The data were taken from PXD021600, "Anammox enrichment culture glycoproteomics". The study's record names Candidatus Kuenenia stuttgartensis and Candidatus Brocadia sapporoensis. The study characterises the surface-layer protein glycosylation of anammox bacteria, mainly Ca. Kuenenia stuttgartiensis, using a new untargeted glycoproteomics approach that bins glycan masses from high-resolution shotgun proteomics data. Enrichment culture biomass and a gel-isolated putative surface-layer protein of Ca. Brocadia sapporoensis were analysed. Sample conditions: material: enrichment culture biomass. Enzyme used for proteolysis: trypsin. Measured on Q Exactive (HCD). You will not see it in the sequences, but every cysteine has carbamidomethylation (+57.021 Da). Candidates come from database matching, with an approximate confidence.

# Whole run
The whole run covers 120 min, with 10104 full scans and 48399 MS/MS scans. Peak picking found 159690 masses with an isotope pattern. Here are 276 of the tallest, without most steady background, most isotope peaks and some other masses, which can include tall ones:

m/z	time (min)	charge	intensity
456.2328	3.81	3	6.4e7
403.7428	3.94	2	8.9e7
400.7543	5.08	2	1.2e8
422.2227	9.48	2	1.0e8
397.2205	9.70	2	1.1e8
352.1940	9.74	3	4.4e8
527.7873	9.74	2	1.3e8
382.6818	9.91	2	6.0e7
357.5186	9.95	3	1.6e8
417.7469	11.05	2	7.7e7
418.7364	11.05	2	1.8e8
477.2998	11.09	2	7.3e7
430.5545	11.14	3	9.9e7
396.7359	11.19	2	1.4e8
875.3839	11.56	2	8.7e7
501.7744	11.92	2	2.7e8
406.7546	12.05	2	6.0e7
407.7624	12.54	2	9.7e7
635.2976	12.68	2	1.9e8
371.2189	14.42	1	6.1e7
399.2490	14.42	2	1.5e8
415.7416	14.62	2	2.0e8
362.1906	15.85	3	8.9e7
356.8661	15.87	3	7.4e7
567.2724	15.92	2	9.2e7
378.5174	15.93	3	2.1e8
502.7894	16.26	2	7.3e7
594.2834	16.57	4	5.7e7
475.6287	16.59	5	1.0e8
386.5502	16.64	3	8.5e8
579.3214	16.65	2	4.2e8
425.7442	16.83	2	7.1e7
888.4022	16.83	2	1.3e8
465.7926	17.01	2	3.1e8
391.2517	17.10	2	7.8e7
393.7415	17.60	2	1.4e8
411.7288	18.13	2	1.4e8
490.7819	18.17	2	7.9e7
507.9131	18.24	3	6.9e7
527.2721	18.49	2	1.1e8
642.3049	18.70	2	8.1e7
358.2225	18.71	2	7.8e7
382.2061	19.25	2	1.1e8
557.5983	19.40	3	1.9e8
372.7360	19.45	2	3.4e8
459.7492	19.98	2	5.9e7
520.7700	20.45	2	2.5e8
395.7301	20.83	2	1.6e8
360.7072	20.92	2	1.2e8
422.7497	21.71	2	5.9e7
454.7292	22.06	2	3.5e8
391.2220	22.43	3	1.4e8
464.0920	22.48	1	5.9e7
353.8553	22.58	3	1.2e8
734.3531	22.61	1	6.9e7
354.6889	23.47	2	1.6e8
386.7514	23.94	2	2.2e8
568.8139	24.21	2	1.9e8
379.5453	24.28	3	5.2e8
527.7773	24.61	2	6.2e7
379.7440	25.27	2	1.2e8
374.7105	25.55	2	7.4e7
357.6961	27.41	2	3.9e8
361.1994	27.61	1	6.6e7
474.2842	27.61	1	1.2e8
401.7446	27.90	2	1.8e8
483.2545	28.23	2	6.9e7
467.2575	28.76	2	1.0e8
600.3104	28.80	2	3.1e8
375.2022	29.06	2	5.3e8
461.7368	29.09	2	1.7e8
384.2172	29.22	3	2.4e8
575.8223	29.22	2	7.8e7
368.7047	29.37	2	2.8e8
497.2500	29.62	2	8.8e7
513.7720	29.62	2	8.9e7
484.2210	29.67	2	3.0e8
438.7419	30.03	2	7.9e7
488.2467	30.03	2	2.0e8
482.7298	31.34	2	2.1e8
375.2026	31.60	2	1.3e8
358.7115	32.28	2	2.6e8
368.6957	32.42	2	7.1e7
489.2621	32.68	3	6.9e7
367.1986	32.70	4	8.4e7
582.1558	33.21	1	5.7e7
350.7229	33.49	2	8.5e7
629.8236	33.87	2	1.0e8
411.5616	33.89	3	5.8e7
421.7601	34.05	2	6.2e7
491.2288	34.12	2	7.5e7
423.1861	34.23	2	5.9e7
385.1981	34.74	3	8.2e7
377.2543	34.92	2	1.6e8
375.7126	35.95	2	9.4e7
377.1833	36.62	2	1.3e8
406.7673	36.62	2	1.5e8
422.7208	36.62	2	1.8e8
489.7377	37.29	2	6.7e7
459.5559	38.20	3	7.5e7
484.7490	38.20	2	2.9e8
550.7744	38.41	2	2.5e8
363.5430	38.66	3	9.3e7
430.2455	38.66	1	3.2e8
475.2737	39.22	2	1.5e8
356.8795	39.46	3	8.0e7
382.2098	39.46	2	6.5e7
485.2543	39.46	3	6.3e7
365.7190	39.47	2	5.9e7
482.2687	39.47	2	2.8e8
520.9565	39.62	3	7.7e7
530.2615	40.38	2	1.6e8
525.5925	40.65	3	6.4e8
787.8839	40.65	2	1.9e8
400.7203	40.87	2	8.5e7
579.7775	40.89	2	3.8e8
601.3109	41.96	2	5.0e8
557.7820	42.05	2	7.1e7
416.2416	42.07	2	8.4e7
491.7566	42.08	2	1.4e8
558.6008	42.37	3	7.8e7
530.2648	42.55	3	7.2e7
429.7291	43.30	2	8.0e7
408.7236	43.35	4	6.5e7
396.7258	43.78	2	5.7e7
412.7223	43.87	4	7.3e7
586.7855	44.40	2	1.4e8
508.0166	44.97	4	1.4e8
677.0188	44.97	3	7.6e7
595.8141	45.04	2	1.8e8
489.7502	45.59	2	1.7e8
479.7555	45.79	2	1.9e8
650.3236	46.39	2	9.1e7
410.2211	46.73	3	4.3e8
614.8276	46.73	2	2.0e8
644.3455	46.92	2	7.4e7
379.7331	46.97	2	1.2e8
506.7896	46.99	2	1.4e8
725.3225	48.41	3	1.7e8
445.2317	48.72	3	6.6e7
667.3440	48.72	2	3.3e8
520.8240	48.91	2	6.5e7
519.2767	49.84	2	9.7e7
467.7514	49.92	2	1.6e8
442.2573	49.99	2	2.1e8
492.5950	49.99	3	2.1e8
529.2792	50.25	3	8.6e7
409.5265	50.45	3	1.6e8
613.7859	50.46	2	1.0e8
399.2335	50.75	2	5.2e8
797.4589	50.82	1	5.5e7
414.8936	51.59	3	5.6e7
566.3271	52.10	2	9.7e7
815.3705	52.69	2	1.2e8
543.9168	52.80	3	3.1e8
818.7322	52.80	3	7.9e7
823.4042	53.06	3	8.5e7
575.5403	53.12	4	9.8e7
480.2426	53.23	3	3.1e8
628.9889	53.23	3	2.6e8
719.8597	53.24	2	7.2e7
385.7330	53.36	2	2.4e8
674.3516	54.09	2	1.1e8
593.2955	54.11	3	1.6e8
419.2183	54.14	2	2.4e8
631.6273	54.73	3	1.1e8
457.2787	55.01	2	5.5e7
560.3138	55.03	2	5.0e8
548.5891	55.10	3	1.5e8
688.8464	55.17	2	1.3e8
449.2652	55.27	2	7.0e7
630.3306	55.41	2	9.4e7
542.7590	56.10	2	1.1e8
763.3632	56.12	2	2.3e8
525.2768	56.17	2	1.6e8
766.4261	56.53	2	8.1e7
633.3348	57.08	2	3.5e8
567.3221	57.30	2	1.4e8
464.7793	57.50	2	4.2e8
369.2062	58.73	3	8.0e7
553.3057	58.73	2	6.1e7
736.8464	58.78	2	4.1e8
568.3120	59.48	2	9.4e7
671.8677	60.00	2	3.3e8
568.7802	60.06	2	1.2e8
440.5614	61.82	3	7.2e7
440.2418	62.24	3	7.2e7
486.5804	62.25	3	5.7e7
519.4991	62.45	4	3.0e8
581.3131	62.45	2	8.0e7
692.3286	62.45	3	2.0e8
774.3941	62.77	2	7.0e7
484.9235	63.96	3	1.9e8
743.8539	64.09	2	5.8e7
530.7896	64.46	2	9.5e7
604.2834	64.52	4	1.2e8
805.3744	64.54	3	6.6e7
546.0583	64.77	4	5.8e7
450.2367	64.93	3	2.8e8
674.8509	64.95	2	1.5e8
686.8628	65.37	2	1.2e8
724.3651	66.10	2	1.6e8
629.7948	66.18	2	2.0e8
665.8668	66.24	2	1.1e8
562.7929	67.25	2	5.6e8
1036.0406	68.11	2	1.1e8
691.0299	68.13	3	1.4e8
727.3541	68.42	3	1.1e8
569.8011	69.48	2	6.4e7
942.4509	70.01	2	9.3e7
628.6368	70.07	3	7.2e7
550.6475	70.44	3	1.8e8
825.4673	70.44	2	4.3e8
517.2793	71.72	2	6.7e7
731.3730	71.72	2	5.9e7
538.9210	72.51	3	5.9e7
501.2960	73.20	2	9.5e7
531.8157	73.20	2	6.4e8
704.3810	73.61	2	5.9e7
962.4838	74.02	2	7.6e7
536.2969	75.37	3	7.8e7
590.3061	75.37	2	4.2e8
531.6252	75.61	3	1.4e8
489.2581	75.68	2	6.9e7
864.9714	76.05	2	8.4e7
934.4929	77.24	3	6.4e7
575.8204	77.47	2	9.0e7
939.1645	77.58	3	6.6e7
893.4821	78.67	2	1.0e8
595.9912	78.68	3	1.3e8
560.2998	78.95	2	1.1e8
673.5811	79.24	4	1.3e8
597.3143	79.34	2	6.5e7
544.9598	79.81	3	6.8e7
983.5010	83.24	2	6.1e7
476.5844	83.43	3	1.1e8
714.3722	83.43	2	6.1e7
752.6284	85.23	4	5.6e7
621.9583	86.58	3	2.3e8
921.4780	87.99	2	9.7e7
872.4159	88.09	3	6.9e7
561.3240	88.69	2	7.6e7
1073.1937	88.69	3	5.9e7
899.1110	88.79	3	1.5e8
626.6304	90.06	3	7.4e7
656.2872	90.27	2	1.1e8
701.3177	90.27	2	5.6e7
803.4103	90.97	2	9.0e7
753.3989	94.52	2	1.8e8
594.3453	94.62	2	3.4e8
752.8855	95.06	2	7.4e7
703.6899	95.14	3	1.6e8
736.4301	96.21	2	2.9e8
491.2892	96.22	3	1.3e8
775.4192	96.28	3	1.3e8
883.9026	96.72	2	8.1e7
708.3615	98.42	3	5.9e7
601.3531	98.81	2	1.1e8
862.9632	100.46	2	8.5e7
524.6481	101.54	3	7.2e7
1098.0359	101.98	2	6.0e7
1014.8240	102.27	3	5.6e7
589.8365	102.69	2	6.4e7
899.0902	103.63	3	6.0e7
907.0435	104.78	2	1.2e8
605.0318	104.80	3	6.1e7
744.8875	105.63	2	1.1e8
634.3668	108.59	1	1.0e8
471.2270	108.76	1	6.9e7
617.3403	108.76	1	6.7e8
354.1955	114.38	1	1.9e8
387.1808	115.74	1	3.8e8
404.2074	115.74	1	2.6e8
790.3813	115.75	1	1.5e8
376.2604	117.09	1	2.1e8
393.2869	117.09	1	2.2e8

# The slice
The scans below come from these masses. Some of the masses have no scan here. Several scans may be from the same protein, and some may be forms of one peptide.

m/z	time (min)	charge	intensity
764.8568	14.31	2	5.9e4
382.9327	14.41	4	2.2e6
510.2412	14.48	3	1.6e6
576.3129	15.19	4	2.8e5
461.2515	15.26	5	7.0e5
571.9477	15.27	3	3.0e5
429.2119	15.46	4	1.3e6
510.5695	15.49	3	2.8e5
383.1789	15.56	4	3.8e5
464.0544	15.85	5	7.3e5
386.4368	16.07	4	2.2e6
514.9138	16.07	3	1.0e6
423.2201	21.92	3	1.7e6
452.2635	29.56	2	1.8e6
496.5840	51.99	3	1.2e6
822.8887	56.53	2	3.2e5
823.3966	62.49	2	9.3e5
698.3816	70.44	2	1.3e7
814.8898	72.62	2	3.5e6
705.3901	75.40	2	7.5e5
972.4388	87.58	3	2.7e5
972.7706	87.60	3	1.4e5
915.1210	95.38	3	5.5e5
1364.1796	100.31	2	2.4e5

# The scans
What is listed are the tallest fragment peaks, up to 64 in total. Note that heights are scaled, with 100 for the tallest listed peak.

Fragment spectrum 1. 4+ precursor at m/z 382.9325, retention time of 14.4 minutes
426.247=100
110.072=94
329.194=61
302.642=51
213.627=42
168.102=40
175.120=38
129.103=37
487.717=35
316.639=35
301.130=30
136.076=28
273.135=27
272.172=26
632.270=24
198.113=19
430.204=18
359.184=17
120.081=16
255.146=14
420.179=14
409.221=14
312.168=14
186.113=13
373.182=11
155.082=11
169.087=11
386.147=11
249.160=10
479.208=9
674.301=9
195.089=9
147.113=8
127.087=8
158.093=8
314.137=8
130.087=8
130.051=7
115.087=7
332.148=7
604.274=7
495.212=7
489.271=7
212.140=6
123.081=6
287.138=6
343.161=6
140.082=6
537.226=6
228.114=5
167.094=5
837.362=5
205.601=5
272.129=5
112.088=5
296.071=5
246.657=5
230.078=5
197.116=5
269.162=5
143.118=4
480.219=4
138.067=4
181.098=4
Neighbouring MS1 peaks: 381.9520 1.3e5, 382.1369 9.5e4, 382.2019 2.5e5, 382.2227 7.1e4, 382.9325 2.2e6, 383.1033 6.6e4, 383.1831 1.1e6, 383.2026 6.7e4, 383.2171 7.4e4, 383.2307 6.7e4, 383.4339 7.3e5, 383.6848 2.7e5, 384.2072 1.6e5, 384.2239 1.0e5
Matched peaks:
110.072	Imm-H
112.088	Imm-R-NH3
127.087	internal PG-CO
136.076	Imm-Y
155.082	internal PG
158.093	y1-NH3
167.094	internal HG-CO
175.120	y1
195.089	internal HG
213.627	y4(2+)
230.078	internal ND
255.146	y2-NH3
272.172	y2
273.135	a2
287.138	b7(3+)
301.130	b2
312.168	y3-NH3
316.639	b5(2+)
329.194	y3
332.148	internal HGH
343.161	internal IND
373.182	b6(2+)
409.221	y4-NH3
420.179	b3-H2O
426.247	y4
430.204	b7(2+)
479.208	b8-NH3(2+)
480.219	internal HIND
487.717	b8(2+)
495.212	b4
604.274	a5
632.270	b5
Best candidate: HYHGHINDEPGPR
Est. probability: 0.99
From: DUF11 domain-containing protein (KsCSTR_05100, Q1Q073, Kuenenia stuttgartiensis)

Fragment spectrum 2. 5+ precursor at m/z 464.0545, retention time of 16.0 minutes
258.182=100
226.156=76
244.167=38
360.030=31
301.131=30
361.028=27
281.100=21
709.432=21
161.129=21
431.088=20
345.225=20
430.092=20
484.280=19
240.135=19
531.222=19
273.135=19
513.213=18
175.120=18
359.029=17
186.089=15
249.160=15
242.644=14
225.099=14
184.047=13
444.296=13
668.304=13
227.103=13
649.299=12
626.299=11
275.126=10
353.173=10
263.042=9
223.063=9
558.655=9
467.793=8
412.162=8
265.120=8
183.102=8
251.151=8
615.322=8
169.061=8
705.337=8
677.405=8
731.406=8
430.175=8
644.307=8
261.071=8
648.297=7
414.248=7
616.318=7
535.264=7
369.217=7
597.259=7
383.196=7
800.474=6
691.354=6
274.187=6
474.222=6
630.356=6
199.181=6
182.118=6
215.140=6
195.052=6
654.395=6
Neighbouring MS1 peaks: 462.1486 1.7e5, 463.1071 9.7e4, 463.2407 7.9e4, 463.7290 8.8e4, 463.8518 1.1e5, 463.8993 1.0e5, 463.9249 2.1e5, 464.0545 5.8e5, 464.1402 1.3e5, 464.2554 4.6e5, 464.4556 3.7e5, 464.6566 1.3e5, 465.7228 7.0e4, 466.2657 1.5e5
Matched peaks:
226.156	y2-H2O
242.644	y4(2+)
244.167	y2
273.135	a2
301.131	b2
369.217	y3-H2O
412.162	b3-H2O
430.175	b3
467.793	y8(2+)
474.222	internal SEKE
484.280	y4
513.213	b4-H2O
531.222	b4
626.299	b5-H2O
644.307	b5
709.432	y6
Best candidate: HYETIHSEKEKPKPKPE(+14.02)PK
Est. probability: 0.35
From: DUF11 domain-containing protein (KsCSTR_05100, Q1Q073, Kuenenia stuttgartiensis), if the peptide is right

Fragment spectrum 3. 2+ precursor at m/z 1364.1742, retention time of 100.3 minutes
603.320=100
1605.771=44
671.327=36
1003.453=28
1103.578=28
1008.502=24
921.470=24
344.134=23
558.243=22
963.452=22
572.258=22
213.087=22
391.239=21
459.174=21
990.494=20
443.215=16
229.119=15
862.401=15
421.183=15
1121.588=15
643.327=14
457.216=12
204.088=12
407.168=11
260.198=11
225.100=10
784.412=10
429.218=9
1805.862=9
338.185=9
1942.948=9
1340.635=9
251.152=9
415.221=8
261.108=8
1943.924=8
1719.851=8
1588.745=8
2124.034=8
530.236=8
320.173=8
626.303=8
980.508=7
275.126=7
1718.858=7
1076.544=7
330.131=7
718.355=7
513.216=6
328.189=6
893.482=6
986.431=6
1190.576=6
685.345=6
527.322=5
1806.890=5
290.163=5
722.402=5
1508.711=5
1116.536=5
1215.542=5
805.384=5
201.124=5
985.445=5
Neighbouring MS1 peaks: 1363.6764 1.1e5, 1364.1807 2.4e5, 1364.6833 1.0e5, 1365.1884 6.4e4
Matched peaks:
201.124	a2
213.087	internal DP
225.100	internal HS
229.119	b2
251.152	internal IH
260.198	y2
320.173	internal IHS-H2O
328.189	internal VEV
330.131	internal DDV
338.185	internal IHS
391.239	y3
415.221	a4
443.215	b4
457.216	internal PDML
459.174	internal DDVE
530.236	internal PGNFN
572.258	b5
603.320	y5
643.327	internal PGNFNI
671.327	b6
718.355	y6
784.412	b7
805.384	y7
862.401	y8
893.482	a8
921.470	b8
963.452	y9
980.508	a9
990.494	b9-H2O
1008.502	b9
1076.544	y10
1103.578	b10-H2O
1121.588	b10
1190.576	y11
1508.711	y14
1588.745	y15-NH3
1605.771	y15
1718.858	y16
1719.851	y16 13C
1942.948	y18
2124.034	b20
Best candidate: IDDVEVIHSLPGNFNITGSDPDMLK isolated at M+1
Est. probability: 0.98
From: DUF11 domain-containing protein (KsCSTR_05100, Q1Q073, Kuenenia stuttgartiensis)

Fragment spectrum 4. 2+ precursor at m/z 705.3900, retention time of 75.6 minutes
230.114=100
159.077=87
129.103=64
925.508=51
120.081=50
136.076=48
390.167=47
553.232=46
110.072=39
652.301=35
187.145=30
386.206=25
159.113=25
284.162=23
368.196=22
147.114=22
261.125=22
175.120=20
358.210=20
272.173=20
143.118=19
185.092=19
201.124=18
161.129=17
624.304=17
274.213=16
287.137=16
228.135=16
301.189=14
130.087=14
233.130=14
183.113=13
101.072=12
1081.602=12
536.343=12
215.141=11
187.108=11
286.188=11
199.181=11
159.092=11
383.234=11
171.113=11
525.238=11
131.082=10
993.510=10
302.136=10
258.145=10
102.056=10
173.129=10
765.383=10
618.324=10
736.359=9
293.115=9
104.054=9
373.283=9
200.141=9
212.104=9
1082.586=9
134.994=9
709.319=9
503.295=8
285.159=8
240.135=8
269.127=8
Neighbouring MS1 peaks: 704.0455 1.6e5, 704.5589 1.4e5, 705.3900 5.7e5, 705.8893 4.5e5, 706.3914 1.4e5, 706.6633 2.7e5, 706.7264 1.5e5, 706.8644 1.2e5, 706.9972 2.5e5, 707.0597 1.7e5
Matched peaks: no assignments
Best candidate: unknown

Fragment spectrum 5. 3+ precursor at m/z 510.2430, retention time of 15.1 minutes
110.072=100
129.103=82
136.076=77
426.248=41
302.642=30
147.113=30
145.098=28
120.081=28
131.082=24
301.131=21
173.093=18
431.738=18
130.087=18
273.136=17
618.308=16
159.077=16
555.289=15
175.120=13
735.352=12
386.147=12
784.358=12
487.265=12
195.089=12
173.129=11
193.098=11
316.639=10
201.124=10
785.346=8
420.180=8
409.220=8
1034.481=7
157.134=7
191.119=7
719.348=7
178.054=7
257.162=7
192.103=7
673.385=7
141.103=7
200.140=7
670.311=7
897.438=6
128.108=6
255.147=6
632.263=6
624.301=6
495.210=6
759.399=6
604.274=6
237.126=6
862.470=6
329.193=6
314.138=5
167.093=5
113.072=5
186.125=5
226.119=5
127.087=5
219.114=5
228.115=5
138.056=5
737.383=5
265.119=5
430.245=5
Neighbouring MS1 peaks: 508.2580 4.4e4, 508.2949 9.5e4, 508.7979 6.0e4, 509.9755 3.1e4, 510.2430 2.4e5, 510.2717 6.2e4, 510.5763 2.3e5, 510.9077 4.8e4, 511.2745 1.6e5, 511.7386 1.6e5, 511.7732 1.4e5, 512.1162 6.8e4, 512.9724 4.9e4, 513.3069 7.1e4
The same neutral mass as scan 1, in a different charge state. Shared peaks include that scan's b2, b4, b5, b5(2+), y1, y3 and y4.
Matched peaks:
110.072	Imm-H
136.076	Imm-Y
175.120	y1
255.147	y2-NH3
273.136	a2
301.131	b2
316.639	b5(2+)
329.193	y3
409.220	y4-NH3
420.180	b3-H2O
426.248	y4
495.210	b4
555.289	y5
604.274	a5
632.263	b5
670.311	y6
784.358	y7
897.438	y8
1034.481	y9
Best candidate: HYHGHINDEPGPR
Est. probability: 0.99
From: DUF11 domain-containing protein (KsCSTR_05100, Q1Q073, Kuenenia stuttgartiensis)

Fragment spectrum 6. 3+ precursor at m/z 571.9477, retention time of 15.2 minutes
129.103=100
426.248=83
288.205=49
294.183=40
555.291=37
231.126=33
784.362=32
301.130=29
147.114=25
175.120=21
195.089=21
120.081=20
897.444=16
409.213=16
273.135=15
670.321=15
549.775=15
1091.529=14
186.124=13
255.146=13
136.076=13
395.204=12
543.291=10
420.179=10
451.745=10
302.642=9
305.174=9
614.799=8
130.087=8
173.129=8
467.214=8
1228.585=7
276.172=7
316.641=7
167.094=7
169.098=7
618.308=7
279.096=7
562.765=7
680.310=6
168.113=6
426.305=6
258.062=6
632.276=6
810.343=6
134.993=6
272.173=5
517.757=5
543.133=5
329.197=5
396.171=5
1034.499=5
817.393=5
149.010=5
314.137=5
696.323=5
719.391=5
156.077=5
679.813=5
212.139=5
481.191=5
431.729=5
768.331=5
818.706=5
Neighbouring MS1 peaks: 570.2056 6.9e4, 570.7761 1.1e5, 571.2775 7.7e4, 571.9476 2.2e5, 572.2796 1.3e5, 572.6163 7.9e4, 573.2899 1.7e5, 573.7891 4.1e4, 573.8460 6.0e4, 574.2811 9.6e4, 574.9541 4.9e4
Compared with scan 5, this peptide measures about 185.11 Da heavier. Shared peaks include that scan's y1, y3, y4, y5, y6, y7, y8 and y9. Shifted by that mass: that scan's b5 to 817.393 (b7 here).
Matched peaks:
136.076	Imm-Y
168.113	b2-H2O
169.098	b2-NH3
175.120	y1
186.124	b2
255.146	y2-NH3
272.173	y2
305.174	b3-H2O
329.197	y3
426.248	y4
517.757	y9(2+)
555.291	y5
614.799	y11(2+)
670.321	y6
696.323	y12(2+)
784.362	y7
817.393	b7
897.444	y8
1034.499	y9
1091.529	y10
1228.585	y11
Best candidate: GKHYHGHINDEPGPR
Est. probability: 0.99
From: DUF11 domain-containing protein (KsCSTR_05100, Q1Q073, Kuenenia stuttgartiensis)

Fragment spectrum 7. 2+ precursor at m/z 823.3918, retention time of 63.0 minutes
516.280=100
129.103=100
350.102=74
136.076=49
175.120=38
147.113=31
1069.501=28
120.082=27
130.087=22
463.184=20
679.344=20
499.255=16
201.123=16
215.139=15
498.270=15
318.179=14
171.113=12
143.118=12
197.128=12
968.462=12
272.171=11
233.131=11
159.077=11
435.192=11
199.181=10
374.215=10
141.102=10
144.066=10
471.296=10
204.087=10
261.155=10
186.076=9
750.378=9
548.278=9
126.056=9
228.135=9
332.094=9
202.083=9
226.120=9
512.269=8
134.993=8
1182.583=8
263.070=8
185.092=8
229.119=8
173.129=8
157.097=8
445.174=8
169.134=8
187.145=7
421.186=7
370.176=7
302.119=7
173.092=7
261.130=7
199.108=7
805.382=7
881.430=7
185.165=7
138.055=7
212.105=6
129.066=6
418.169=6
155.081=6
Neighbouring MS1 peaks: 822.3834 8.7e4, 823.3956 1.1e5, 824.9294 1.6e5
Matched peaks:
129.103	y1-H2O
130.087	y1-NH3
136.076	Imm-Y
147.113	y1
159.077	internal TG
171.113	internal PT-CO
187.145	internal IT-CO
197.128	internal IT-H2O
199.108	internal PT
215.139	internal IT
233.131	internal M(+15.99)L-CO
261.130	internal M(+15.99)L
261.155	y2
263.070	internal DM(+15.99)
318.179	y3
332.094	b3-H2O
350.102	b3
370.176	internal PTGN
435.192	a4
445.174	b4-H2O
463.184	b4
498.270	y5-H2O
499.255	y5-NH3
512.269	b5-CH4SO
516.280	y5
679.344	y6
750.378	y7
881.430	y8
968.462	y9
1069.501	y10
1182.583	y11
Best candidate: SDM(+15.99)LITSMAYPTGNK isolated at M+1
Est. probability: 0.99
From: DUF11 domain-containing protein (KsCSTR_05100, Q1Q073, Kuenenia stuttgartiensis)

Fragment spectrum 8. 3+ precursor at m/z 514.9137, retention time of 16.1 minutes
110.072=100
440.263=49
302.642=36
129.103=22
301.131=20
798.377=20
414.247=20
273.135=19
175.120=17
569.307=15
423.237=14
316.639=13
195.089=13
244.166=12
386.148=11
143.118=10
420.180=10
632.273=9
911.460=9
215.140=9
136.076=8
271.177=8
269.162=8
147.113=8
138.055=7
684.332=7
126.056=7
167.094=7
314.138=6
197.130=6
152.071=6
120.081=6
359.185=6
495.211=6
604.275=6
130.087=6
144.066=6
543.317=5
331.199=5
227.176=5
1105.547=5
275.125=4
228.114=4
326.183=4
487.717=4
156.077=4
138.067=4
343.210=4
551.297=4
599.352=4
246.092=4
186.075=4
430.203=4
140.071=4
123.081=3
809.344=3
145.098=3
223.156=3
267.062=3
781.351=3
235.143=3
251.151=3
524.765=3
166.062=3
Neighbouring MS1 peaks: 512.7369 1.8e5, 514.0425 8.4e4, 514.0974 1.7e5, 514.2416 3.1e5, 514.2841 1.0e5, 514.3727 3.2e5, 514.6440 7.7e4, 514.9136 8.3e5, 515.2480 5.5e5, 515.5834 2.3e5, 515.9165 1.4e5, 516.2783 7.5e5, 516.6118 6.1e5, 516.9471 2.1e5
Relative to scan 5, the neutral mass is about 14.01 Da heavier. The peaks in common include that scan's b2, b4, b5 and b5(2+). Moved by the same mass: that scan's y3 to 343.210, y4 to 440.263, y5 to 569.307, y6 to 684.332, y7 to 798.377.
Matched peaks:
110.072	Imm-H
136.076	Imm-Y
167.094	internal HG-CO
195.089	internal HG
223.156	internal HI-CO
251.151	internal HI
269.162	y2-NH3
273.135	a2
301.131	b2
316.639	b5(2+)
326.183	y3-NH3
343.210	y3
420.180	b3-H2O
423.237	y4-NH3
430.203	b7(2+)
440.263	y4
487.717	b8(2+)
495.211	b4
524.765	y9(2+)
551.297	y5-H2O
569.307	y5
604.275	a5
632.273	b5
684.332	y6
781.351	y7-NH3
798.377	y7
911.460	y8
1105.547	y10
Best candidate: HYHGHINDEPGPR(+14.02)
Est. probability: 0.60
From: DUF11 domain-containing protein (KsCSTR_05100, Q1Q073, Kuenenia stuttgartiensis), if the peptide is right

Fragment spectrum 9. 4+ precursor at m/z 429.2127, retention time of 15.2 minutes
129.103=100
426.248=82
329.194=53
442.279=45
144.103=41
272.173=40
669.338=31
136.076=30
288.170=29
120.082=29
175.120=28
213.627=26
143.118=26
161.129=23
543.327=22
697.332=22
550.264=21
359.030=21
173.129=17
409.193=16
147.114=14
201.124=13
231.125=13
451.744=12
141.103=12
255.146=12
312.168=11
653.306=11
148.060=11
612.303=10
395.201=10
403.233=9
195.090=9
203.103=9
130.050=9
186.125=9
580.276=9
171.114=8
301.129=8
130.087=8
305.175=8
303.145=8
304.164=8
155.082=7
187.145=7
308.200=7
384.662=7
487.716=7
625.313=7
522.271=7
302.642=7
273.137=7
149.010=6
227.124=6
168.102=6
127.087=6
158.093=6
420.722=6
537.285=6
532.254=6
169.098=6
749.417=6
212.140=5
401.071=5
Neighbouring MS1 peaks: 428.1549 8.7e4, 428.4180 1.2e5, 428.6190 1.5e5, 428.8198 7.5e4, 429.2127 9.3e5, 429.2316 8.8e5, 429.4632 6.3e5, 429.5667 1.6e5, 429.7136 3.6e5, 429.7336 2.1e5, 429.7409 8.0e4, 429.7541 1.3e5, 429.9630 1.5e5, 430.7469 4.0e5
The same neutral mass as scan 6, at another charge and at about the same time. Shared peaks include scan 6's b2, y1, y2, y3 and y4.
Matched peaks:
136.076	Imm-Y
158.093	y1-NH3
169.098	b2-NH3
175.120	y1
186.125	b2
213.627	y4(2+)
255.146	y2-NH3
272.173	y2
273.137	b7(3+)
305.175	b3-H2O
312.168	y3-NH3
329.194	y3
426.248	y4
537.285	y5-H2O
580.276	b10(2+)
Best candidate: GKHYHGHINDEPGPR
Est. probability: 0.99
From: DUF11 domain-containing protein (KsCSTR_05100, Q1Q073, Kuenenia stuttgartiensis)

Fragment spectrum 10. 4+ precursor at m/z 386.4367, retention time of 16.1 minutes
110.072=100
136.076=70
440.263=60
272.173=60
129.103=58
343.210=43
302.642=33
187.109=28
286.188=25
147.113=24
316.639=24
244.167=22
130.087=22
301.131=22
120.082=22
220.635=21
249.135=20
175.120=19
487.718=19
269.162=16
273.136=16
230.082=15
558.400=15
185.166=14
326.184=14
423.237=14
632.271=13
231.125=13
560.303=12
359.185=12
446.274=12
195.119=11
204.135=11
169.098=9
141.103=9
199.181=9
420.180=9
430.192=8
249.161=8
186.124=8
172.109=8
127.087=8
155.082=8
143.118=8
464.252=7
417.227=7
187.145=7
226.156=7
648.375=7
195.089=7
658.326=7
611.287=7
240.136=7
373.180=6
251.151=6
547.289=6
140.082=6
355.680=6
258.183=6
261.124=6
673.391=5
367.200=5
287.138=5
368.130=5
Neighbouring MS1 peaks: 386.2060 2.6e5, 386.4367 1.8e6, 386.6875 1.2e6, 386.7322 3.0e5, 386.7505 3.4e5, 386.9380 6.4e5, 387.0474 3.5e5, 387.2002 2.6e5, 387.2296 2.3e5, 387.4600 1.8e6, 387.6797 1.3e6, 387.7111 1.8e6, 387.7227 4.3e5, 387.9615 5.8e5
Against scan 5, the neutral mass is about 14.01 Da heavier. Recurring here: that scan's b2, b5 and b5(2+). Shifted by that mass: that scan's y3 to 343.210, y4 to 440.263.
Matched peaks:
110.072	Imm-H
127.087	internal PG-CO
136.076	Imm-Y
155.082	internal PG
172.109	y3(2+)
195.089	internal HG
220.635	y4(2+)
251.151	internal HI
269.162	y2-NH3
273.136	a2
286.188	y2
287.138	b7(3+)
301.131	b2
316.639	b5(2+)
326.184	y3-NH3
343.210	y3
373.180	b6(2+)
420.180	b3-H2O
423.237	y4-NH3
440.263	y4
487.718	b8(2+)
632.271	b5
Best candidate: HYHGHINDEPGPR(+14.02)
Est. probability: 0.70
From: DUF11 domain-containing protein (KsCSTR_05100, Q1Q073, Kuenenia stuttgartiensis), if the peptide is right

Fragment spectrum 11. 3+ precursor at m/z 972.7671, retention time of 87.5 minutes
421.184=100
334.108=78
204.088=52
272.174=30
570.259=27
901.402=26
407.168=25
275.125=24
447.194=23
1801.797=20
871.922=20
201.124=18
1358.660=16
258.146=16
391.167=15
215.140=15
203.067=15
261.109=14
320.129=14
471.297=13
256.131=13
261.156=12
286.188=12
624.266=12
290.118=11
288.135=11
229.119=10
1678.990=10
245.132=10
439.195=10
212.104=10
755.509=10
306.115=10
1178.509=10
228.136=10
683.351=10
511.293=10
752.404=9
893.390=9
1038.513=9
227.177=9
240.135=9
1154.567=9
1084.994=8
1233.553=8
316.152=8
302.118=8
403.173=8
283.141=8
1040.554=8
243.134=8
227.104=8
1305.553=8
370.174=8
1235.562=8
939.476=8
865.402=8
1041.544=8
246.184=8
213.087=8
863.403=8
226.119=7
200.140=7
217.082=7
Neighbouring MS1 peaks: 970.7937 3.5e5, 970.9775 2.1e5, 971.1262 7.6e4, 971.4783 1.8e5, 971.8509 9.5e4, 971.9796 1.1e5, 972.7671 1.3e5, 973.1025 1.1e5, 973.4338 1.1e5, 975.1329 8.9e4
Matched peaks:
203.067	b2
256.131	internal PTG
258.146	y2-H2O
290.118	internal SMA
302.118	internal TSM-H2O
306.115	a3
320.129	internal TSM
334.108	b3
370.174	internal PTGN
391.167	internal TSMA
447.194	b4
570.259	y4
683.351	y5
863.403	b16(2+)
901.402	y15(2+)
1801.797	y15
Best candidate: SDMLITSMAYPTGNKDCCSVIYMEK isolated at M+2
Est. probability: 0.90
From: DUF11 domain-containing protein (KsCSTR_05100, Q1Q073, Kuenenia stuttgartiensis)

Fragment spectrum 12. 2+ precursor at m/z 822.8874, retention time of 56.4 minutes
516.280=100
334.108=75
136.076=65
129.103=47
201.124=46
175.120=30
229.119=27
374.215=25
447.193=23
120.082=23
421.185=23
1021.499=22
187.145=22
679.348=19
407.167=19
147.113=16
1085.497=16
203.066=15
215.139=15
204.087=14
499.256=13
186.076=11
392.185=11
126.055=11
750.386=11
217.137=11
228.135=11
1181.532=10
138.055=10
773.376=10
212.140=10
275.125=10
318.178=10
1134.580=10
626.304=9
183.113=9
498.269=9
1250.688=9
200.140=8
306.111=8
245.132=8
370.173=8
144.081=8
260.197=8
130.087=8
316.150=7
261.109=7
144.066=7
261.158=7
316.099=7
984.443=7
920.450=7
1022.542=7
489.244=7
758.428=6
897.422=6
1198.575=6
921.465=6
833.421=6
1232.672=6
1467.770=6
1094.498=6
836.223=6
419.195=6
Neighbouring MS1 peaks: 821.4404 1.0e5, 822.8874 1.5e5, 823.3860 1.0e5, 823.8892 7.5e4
Matched peaks:
129.103	y1-H2O
130.087	y1-NH3
136.076	Imm-Y
147.113	y1
187.145	internal IT-CO
203.066	b2
215.139	internal IT
217.137	internal ML-CO
245.132	internal ML
261.158	y2
306.111	a3
316.099	b3-H2O
318.178	y3
334.108	b3
370.173	internal PTGN
419.195	a4
447.193	b4
498.269	y5-H2O
499.256	y5-NH3
516.280	y5
679.348	y6
750.386	y7
833.421	y8-CH4SO
897.422	y8
920.450	y9-CH4SO
984.443	y9
1021.499	y10-CH4SO
1085.497	y10
1134.580	y11-CH4SO
1181.532	y11-NH3
1198.575	y11
Best candidate: SDMLITSM(+15.99)AYPTGNK
Est. probability: 0.99
From: DUF11 domain-containing protein (KsCSTR_05100, Q1Q073, Kuenenia stuttgartiensis)

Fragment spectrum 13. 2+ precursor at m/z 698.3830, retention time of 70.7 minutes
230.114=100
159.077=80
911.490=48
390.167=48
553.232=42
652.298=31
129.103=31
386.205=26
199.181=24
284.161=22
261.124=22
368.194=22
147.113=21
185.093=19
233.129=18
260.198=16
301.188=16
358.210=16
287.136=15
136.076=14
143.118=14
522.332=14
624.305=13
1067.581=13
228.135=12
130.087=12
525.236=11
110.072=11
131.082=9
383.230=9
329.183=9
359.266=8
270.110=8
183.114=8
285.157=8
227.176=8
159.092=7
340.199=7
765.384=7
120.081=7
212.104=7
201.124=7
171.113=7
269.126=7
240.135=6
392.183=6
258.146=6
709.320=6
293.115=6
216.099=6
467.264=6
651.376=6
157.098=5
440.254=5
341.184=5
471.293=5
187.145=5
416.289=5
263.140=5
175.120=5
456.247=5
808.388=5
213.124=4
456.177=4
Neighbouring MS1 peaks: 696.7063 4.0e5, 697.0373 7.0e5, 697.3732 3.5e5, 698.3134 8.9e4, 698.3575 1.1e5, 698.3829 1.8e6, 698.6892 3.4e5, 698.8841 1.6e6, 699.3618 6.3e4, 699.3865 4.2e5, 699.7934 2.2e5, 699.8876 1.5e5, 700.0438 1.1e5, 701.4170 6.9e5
Matched peaks:
129.103	y1-H2O
130.087	y1-NH3
131.082	a2
136.076	Imm-Y
143.118	internal AV-CO
147.113	y1
157.098	internal VG
159.077	b2
171.113	internal AV
212.104	b3-H2O
228.135	internal GAV
230.114	b3
233.129	internal PY-CO
260.198	y2
261.124	internal PY
263.140	internal YV
285.157	internal GAVG
293.115	internal YE
301.188	a4
329.183	b4
358.210	a5
359.266	y3
368.194	b5-H2O
386.205	b5
390.167	internal PYE
392.183	internal EYV
456.177	internal YEY
456.247	y7(2+)
467.264	b6-H2O
522.332	y4
553.232	internal PYEY
651.376	y5
652.298	internal PYEYV
765.384	internal PYEYVI
911.490	y7
1067.581	y9
Best candidate: TGAVGVPYEYVIK
Est. probability: 0.99
From: DUF11 domain-containing protein (KsCSTR_05100, Q1Q073, Kuenenia stuttgartiensis)

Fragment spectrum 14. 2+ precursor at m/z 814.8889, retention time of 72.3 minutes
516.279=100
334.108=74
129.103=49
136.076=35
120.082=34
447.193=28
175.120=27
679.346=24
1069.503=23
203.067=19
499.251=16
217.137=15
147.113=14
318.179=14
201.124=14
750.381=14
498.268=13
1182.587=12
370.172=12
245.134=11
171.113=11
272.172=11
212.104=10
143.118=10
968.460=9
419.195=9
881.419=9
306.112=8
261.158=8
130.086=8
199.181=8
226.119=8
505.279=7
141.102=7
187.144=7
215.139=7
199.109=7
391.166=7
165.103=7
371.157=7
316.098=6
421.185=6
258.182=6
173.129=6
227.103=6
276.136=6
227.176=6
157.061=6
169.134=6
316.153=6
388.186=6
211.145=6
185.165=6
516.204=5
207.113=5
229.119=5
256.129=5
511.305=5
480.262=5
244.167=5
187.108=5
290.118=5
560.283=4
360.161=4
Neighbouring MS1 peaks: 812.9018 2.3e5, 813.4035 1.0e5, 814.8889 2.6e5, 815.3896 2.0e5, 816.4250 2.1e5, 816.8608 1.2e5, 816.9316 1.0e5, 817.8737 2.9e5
Compared with scan 12, the neutral mass is about 16.00 Da lighter. The peaks in common include that scan's b3, b4, y1, y2, y3, y5, y6 and y7. Moved by the same mass: scan 12's y8 to 881.419, y9 to 968.460, y10 to 1069.503, y11 to 1182.587.
Matched peaks:
129.103	y1-H2O
130.086	y1-NH3
136.076	Imm-Y
147.113	y1
171.113	internal PT-CO
187.144	internal IT-CO
199.109	internal PT
199.181	internal LI-CO
203.067	b2
215.139	internal IT
217.137	internal ML-CO
227.176	internal LI
245.134	internal ML
256.129	internal PTG
261.158	y2
290.118	internal SMA
306.112	a3
316.098	b3-H2O
318.179	y3
334.108	b3
360.161	internal DML
370.172	internal PTGN
391.166	internal TSMA
419.195	a4
447.193	b4
498.268	y5-H2O
499.251	y5-NH3
516.279	y5
560.283	b5
679.346	y6
750.381	y7
881.419	y8
968.460	y9
1069.503	y10
1182.587	y11
Best candidate: SDMLITSMAYPTGNK
Est. probability: 0.99
From: DUF11 domain-containing protein (KsCSTR_05100, Q1Q073, Kuenenia stuttgartiensis)

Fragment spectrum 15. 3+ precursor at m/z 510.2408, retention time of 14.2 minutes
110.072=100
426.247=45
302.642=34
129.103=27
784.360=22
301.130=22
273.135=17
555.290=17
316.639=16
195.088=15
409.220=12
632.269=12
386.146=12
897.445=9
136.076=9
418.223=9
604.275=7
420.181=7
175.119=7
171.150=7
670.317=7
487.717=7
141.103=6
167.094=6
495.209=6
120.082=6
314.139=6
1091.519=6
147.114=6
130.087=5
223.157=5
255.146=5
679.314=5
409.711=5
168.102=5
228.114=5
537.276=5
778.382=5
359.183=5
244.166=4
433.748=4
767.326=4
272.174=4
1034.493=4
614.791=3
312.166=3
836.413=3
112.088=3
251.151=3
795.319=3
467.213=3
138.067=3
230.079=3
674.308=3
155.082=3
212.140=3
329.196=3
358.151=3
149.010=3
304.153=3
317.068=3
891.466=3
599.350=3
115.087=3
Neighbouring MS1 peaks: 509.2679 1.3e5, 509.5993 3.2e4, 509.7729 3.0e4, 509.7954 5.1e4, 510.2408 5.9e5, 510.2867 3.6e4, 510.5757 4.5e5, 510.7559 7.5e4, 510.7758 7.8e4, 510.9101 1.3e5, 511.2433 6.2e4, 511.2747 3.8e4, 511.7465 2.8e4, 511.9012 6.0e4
The same neutral mass as scan 1, in a different charge state and at about the same time. Recurring here: scan 1's b4, b5, b5(2+), b8(2+), y1, y2, y3 and y4.
Matched peaks:
110.072	Imm-H
112.088	Imm-R-NH3
136.076	Imm-Y
155.082	internal PG
167.094	internal HG-CO
175.119	y1
195.088	internal HG
223.157	internal HI-CO
230.079	internal ND
251.151	internal HI
255.146	y2-NH3
272.174	y2
273.135	a2
301.130	b2
312.166	y3-NH3
316.639	b5(2+)
329.196	y3
358.151	internal YHG
409.220	y4-NH3
420.181	b3-H2O
426.247	y4
467.213	a4
487.717	b8(2+)
495.209	b4
537.276	y5-H2O
555.290	y5
604.275	a5
614.791	y11(2+)
632.269	b5
670.317	y6
767.326	y7-NH3
784.360	y7
897.445	y8
1034.493	y9
1091.519	y10
Best candidate: HYHGHINDEPGPR
Est. probability: 0.99
From: DUF11 domain-containing protein (KsCSTR_05100, Q1Q073, Kuenenia stuttgartiensis)

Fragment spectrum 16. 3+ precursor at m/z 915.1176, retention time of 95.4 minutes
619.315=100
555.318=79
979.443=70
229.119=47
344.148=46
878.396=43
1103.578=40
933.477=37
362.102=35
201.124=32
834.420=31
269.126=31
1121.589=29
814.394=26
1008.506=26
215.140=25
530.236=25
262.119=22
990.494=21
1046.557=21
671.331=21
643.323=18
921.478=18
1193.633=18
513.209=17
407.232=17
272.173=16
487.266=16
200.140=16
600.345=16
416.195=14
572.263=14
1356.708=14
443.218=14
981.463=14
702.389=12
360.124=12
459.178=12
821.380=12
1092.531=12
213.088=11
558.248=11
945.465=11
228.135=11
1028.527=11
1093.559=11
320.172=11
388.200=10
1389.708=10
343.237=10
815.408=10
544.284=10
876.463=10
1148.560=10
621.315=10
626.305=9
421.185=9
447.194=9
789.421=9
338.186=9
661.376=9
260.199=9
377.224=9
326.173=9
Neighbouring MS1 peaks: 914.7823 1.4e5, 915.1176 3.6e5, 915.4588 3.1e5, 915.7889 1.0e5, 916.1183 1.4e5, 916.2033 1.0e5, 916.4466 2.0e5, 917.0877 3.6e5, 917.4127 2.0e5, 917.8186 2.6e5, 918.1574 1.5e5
Matched peaks:
200.140	internal NI-CO
201.124	a2
213.088	internal DP
215.140	internal IT
228.135	internal NI
229.119	b2
260.199	y2
262.119	internal NF
269.126	internal PGN
320.172	internal IHS-H2O
338.186	internal IHS
343.237	y3-CH4SO
344.148	b3
360.124	internal PDM(+15.99)
407.232	y3
416.195	internal PGNF
443.218	b4
459.178	internal DDVE
530.236	internal PGNFN
555.318	y5-CH4SO
572.263	b5
619.315	y5
643.323	internal PGNFNI
671.331	b6
814.394	y8-CH4SO
821.380	y7
878.396	y8
921.478	b8
979.443	y9
990.494	b9-H2O
1008.506	b9
1028.527	y10-CH4SO
1092.531	y10
1103.578	b10-H2O
1121.589	b10
1389.708	b13
Best candidate: IDDVEVIHSLPGNFNITGSDPDM(+15.99)LK isolated at M+1
Est. probability: 0.75
Competing matches: IDDVEVIHSLPGNFN(+0.98)ITGSDPDM(+15.99)LK (confidence 0.20)
From: DUF11 domain-containing protein (KsCSTR_05100, Q1Q073, Kuenenia stuttgartiensis)

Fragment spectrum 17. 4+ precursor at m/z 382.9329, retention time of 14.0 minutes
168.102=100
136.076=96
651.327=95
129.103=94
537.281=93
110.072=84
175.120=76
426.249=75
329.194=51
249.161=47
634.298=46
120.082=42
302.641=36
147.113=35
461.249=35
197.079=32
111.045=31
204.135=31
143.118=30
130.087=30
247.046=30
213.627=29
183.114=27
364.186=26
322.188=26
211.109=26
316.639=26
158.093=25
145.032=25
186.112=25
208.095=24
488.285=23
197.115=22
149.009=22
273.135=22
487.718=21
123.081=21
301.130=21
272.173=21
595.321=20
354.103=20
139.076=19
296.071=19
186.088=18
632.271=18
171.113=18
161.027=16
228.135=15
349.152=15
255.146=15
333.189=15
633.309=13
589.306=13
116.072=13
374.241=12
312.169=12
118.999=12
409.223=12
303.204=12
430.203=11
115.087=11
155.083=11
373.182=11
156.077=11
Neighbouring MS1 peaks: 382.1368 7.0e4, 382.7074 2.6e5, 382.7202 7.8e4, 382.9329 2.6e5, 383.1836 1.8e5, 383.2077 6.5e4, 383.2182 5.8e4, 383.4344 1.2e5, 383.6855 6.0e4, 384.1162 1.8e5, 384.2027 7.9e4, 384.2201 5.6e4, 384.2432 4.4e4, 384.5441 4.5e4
Same precursor as scan 1 and at about the same time. The peaks in common include that scan's b6(2+), b7(2+), b8(2+), y1, y2, y3, y4 and y4(2+).
Matched peaks:
110.072	Imm-H
136.076	Imm-Y
158.093	y1-NH3
175.120	y1
213.627	y4(2+)
255.146	y2-NH3
272.173	y2
273.135	a2
301.130	b2
312.169	y3-NH3
316.639	b5(2+)
329.194	y3
373.182	b6(2+)
409.223	y4-NH3
426.249	y4
430.203	b7(2+)
487.718	b8(2+)
537.281	y5-H2O
632.271	b5
Best candidate: HYHGHINDEPGPR
Est. probability: 0.99
From: DUF11 domain-containing protein (KsCSTR_05100, Q1Q073, Kuenenia stuttgartiensis)

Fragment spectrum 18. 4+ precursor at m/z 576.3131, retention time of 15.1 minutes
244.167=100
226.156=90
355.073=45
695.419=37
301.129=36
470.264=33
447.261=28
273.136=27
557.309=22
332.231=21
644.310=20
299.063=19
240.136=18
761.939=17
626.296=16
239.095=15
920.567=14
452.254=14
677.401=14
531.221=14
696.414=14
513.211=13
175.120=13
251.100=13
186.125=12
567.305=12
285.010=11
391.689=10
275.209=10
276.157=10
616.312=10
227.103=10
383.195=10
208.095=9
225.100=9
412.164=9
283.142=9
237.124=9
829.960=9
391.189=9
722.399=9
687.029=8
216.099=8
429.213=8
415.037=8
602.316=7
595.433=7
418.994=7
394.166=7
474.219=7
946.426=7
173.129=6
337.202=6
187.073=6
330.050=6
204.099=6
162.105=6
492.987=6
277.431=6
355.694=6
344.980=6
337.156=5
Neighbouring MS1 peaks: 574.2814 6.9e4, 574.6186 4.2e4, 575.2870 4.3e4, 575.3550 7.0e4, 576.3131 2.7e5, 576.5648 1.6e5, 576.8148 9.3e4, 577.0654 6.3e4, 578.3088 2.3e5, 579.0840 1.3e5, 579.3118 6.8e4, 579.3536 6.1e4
Matched peaks:
226.156	y2-H2O
244.167	y2
273.136	a2
301.129	b2
391.189	b6(2+)
394.166	internal YET
412.164	b3-H2O
452.254	y4-H2O
470.264	y4
513.211	b4-H2O
531.221	b4
616.312	a5
626.296	b5-H2O
644.310	b5
677.401	y6-H2O
687.029	b17(3+)
695.419	y6
722.399	y18(3+)
829.960	y14(2+)
920.567	y8
Best candidate: HYETIHSEKEKPKPKPEPK
Est. probability: 0.99
From: DUF11 domain-containing protein (KsCSTR_05100, Q1Q073, Kuenenia stuttgartiensis)

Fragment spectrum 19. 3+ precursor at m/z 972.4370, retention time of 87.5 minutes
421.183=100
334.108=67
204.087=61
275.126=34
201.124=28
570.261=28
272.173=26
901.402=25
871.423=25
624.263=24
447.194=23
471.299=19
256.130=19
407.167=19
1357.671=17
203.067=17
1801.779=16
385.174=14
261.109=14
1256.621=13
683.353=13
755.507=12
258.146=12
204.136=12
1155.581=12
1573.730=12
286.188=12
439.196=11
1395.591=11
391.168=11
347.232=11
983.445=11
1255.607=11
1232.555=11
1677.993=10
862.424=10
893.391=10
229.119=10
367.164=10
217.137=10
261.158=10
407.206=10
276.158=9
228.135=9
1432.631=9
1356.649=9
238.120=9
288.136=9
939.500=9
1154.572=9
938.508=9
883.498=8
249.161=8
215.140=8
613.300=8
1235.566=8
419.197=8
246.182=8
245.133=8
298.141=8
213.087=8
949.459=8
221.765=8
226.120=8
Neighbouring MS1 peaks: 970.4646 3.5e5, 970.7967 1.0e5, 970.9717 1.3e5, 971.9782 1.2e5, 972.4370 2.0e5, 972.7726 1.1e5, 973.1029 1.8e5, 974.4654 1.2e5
Matched peaks:
203.067	b2
238.120	internal PTG-H2O
256.130	internal PTG
258.146	y2-H2O
276.158	y2
334.108	b3
391.168	internal TSMA
419.197	a4
447.194	b4
570.261	y4
613.300	internal PTGNKD
901.402	y15(2+)
1432.631	y11
Best candidate: SDMLITSMAYPTGNKDCCSVIYMEK isolated at M+1
Est. probability: 0.90
From: DUF11 domain-containing protein (KsCSTR_05100, Q1Q073, Kuenenia stuttgartiensis)

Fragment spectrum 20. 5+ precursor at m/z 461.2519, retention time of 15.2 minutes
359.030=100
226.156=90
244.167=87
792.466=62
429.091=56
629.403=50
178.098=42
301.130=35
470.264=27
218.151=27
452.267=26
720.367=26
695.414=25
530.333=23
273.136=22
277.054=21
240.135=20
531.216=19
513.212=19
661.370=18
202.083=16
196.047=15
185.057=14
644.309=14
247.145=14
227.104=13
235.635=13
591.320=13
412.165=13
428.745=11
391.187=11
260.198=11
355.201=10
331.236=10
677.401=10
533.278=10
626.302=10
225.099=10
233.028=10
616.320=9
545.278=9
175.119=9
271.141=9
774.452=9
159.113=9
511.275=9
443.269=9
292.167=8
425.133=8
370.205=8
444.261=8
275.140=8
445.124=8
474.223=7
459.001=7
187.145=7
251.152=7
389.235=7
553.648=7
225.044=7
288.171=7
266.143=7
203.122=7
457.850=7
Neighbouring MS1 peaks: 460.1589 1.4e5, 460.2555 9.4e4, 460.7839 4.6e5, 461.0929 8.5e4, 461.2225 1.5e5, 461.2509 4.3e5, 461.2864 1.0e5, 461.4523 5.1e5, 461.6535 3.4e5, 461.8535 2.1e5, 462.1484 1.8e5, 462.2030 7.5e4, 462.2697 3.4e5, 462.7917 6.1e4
Same neutral mass as scan 18, at another charge and at about the same time. Recurring here: scan 18's b2, b4, b5, b6(2+), y2, y4 and y6.
Matched peaks:
226.156	y2-H2O
235.635	y4(2+)
244.167	y2
273.136	a2
301.130	b2
355.201	y3-H2O
391.187	b6(2+)
412.165	b3-H2O
452.267	y8-NH3(2+)
457.850	parent-NH3(5+)
470.264	y4
474.223	internal SEKE
513.212	b4-H2O
531.216	b4
553.648	y14(3+)
626.302	b5-H2O
644.309	b5
677.401	y6-H2O
695.414	y6
Best candidate: HYETIHSEKEKPKPKPEPK
Est. probability: 0.85
Competing matches: HYETIHSEKEKKPPKPEPK (confidence 0.05)
From: DUF11 domain-containing protein (KsCSTR_05100, Q1Q073, Kuenenia stuttgartiensis)

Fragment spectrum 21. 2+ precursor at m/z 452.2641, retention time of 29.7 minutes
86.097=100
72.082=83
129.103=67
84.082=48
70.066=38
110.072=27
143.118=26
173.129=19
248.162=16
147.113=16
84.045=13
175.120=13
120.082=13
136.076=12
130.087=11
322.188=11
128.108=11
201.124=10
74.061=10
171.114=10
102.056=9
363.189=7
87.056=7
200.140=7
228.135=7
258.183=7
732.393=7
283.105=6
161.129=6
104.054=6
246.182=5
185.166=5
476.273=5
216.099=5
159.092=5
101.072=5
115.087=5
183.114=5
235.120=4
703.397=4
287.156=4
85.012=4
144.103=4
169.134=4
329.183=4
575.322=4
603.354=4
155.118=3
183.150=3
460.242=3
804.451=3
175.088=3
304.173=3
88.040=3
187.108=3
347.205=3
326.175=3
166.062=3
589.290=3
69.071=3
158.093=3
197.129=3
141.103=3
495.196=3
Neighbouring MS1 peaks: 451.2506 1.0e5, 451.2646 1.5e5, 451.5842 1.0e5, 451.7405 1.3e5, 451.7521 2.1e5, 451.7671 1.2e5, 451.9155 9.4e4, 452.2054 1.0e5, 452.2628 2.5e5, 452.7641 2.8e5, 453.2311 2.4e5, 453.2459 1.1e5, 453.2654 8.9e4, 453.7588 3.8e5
Matched peaks: no assignments
Best candidate: no confident match

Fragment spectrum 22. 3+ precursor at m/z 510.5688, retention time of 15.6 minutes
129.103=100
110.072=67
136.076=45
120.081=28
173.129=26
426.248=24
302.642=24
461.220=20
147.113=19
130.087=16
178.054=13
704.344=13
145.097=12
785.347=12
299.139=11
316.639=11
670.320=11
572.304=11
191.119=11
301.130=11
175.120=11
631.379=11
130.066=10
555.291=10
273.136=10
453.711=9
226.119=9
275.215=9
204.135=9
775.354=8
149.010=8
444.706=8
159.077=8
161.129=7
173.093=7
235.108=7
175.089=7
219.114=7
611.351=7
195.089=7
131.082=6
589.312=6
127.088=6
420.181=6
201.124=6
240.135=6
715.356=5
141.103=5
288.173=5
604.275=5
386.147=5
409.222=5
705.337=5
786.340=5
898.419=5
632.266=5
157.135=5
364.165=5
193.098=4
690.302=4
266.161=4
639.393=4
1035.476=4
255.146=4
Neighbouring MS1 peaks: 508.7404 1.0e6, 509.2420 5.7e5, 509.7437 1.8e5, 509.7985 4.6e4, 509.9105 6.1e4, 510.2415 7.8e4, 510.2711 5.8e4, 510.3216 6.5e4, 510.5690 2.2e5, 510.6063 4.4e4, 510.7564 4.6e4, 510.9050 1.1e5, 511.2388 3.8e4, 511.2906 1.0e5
Relative to scan 5, the neutral mass is about 0.98 Da heavier. The peaks in common include scan 5's b2, b5, b5(2+), y1, y4, y5 and y6. Moved by the same mass: scan 5's y7 to 785.347, y8 to 898.419.
Matched peaks:
110.072	Imm-H
136.076	Imm-Y
175.120	y1
255.146	y2-NH3
273.136	a2
301.130	b2
316.639	b5(2+)
409.222	y4-NH3
420.181	b3-H2O
426.248	y4
555.291	y5
604.275	a5
632.266	b5
670.320	y6
785.347	y7
898.419	y8
Best candidate: HYHGHIN(+0.98)DEPGPR
Est. probability: 0.99
From: DUF11 domain-containing protein (KsCSTR_05100, Q1Q073, Kuenenia stuttgartiensis)

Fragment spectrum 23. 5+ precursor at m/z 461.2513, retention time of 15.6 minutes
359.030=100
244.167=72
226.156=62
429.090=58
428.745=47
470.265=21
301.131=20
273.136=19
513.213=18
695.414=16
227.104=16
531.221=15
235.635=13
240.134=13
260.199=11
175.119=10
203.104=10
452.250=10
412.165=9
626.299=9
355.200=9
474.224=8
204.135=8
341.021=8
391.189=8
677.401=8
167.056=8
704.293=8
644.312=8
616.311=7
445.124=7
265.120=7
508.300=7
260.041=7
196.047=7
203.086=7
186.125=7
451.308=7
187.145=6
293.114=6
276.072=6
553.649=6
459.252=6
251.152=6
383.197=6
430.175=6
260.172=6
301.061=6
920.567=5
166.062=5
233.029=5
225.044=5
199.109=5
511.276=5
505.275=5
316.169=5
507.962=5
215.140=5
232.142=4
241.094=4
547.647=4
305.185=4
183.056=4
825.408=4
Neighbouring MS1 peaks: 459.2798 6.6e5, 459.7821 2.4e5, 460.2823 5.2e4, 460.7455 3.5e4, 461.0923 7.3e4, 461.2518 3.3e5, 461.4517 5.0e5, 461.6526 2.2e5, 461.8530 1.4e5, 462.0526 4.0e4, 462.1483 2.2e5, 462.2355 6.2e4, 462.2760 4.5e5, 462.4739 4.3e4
Same precursor as scan 20 and at about the same time. Shared peaks include scan 20's b4, b5, b6(2+), y2, y4, y4(2+), y6 and y14(3+).
Matched peaks:
226.156	y2-H2O
235.635	y4(2+)
244.167	y2
273.136	a2
301.131	b2
355.200	y3-H2O
391.189	b6(2+)
412.165	b3-H2O
430.175	b3
451.308	internal KPKP
452.250	y4-H2O
470.265	y4
474.224	internal SEKE
507.962	y13(3+)
508.300	y13(3+) 13C
513.213	b4-H2O
531.221	b4
553.649	y14(3+)
616.311	a5
626.299	b5-H2O
644.312	b5
677.401	y6-H2O
695.414	y6
920.567	y8
Best candidate: HYETIHSEKEKPKPKPEPK
Est. probability: 0.99
From: DUF11 domain-containing protein (KsCSTR_05100, Q1Q073, Kuenenia stuttgartiensis)

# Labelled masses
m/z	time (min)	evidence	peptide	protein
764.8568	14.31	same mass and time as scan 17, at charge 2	HYHGHINDEPGPR	DUF11 domain-containing protein (Q1Q073)
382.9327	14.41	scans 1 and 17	HYHGHINDEPGPR	DUF11 domain-containing protein (Q1Q073)
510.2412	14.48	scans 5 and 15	HYHGHINDEPGPR	DUF11 domain-containing protein (Q1Q073)
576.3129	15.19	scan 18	HYETIHSEKEKPKPKPEPK	DUF11 domain-containing protein (Q1Q073)
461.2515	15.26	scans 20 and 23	HYETIHSEKEKPKPKPEPK	DUF11 domain-containing protein (Q1Q073)
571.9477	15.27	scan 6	GKHYHGHINDEPGPR	DUF11 domain-containing protein (Q1Q073)
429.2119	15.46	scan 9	GKHYHGHINDEPGPR	DUF11 domain-containing protein (Q1Q073)
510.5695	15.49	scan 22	HYHGHIN(+0.98)DEPGPR	DUF11 domain-containing protein (Q1Q073)
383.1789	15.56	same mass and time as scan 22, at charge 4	HYHGHIN(+0.98)DEPGPR	DUF11 domain-containing protein (Q1Q073)
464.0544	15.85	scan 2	HYETIHSEKEKPKPKPE(+14.02)PK (only a guess)	DUF11 domain-containing protein (Q1Q073), if the peptide is right
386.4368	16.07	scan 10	HYHGHINDEPGPR(+14.02) (uncertain)	DUF11 domain-containing protein (Q1Q073), if the peptide is right
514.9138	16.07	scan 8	HYHGHINDEPGPR(+14.02) (uncertain)	DUF11 domain-containing protein (Q1Q073), if the peptide is right
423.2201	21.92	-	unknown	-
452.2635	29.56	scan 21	unknown	-
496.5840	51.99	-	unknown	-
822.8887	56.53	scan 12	SDMLITSM(+15.99)AYPTGNK	DUF11 domain-containing protein (Q1Q073)
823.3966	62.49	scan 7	SDM(+15.99)LITSMAYPTGNK isolated at M+1	DUF11 domain-containing protein (Q1Q073)
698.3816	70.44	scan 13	TGAVGVPYEYVIK	DUF11 domain-containing protein (Q1Q073)
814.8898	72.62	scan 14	SDMLITSMAYPTGNK	DUF11 domain-containing protein (Q1Q073)
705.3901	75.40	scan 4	unknown	-
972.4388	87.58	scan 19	SDMLITSMAYPTGNKDCCSVIYMEK isolated at M+1	DUF11 domain-containing protein (Q1Q073)
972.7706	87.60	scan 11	SDMLITSMAYPTGNKDCCSVIYMEK isolated at M+2	DUF11 domain-containing protein (Q1Q073)
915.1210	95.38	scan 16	IDDVEVIHSLPGNFNITGSDPDM(+15.99)LK isolated at M+1 (uncertain)	DUF11 domain-containing protein (Q1Q073)
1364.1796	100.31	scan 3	IDDVEVIHSLPGNFNITGSDPDMLK isolated at M+1	DUF11 domain-containing protein (Q1Q073)

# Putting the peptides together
- Scans 1, 3, 5, 6, 7, 9, 11, 12, 13, 14, 15, 16, 17, 18, 19, 20, 22 and 23: 7 peptides of DUF11 domain-containing protein (KsCSTR_05100, Q1Q073, Kuenenia stuttgartiensis). These scans cover residues 39-97, 102-114 and 123-147 of its 547 residues. Scans 2, 8 and 10 may belong here too.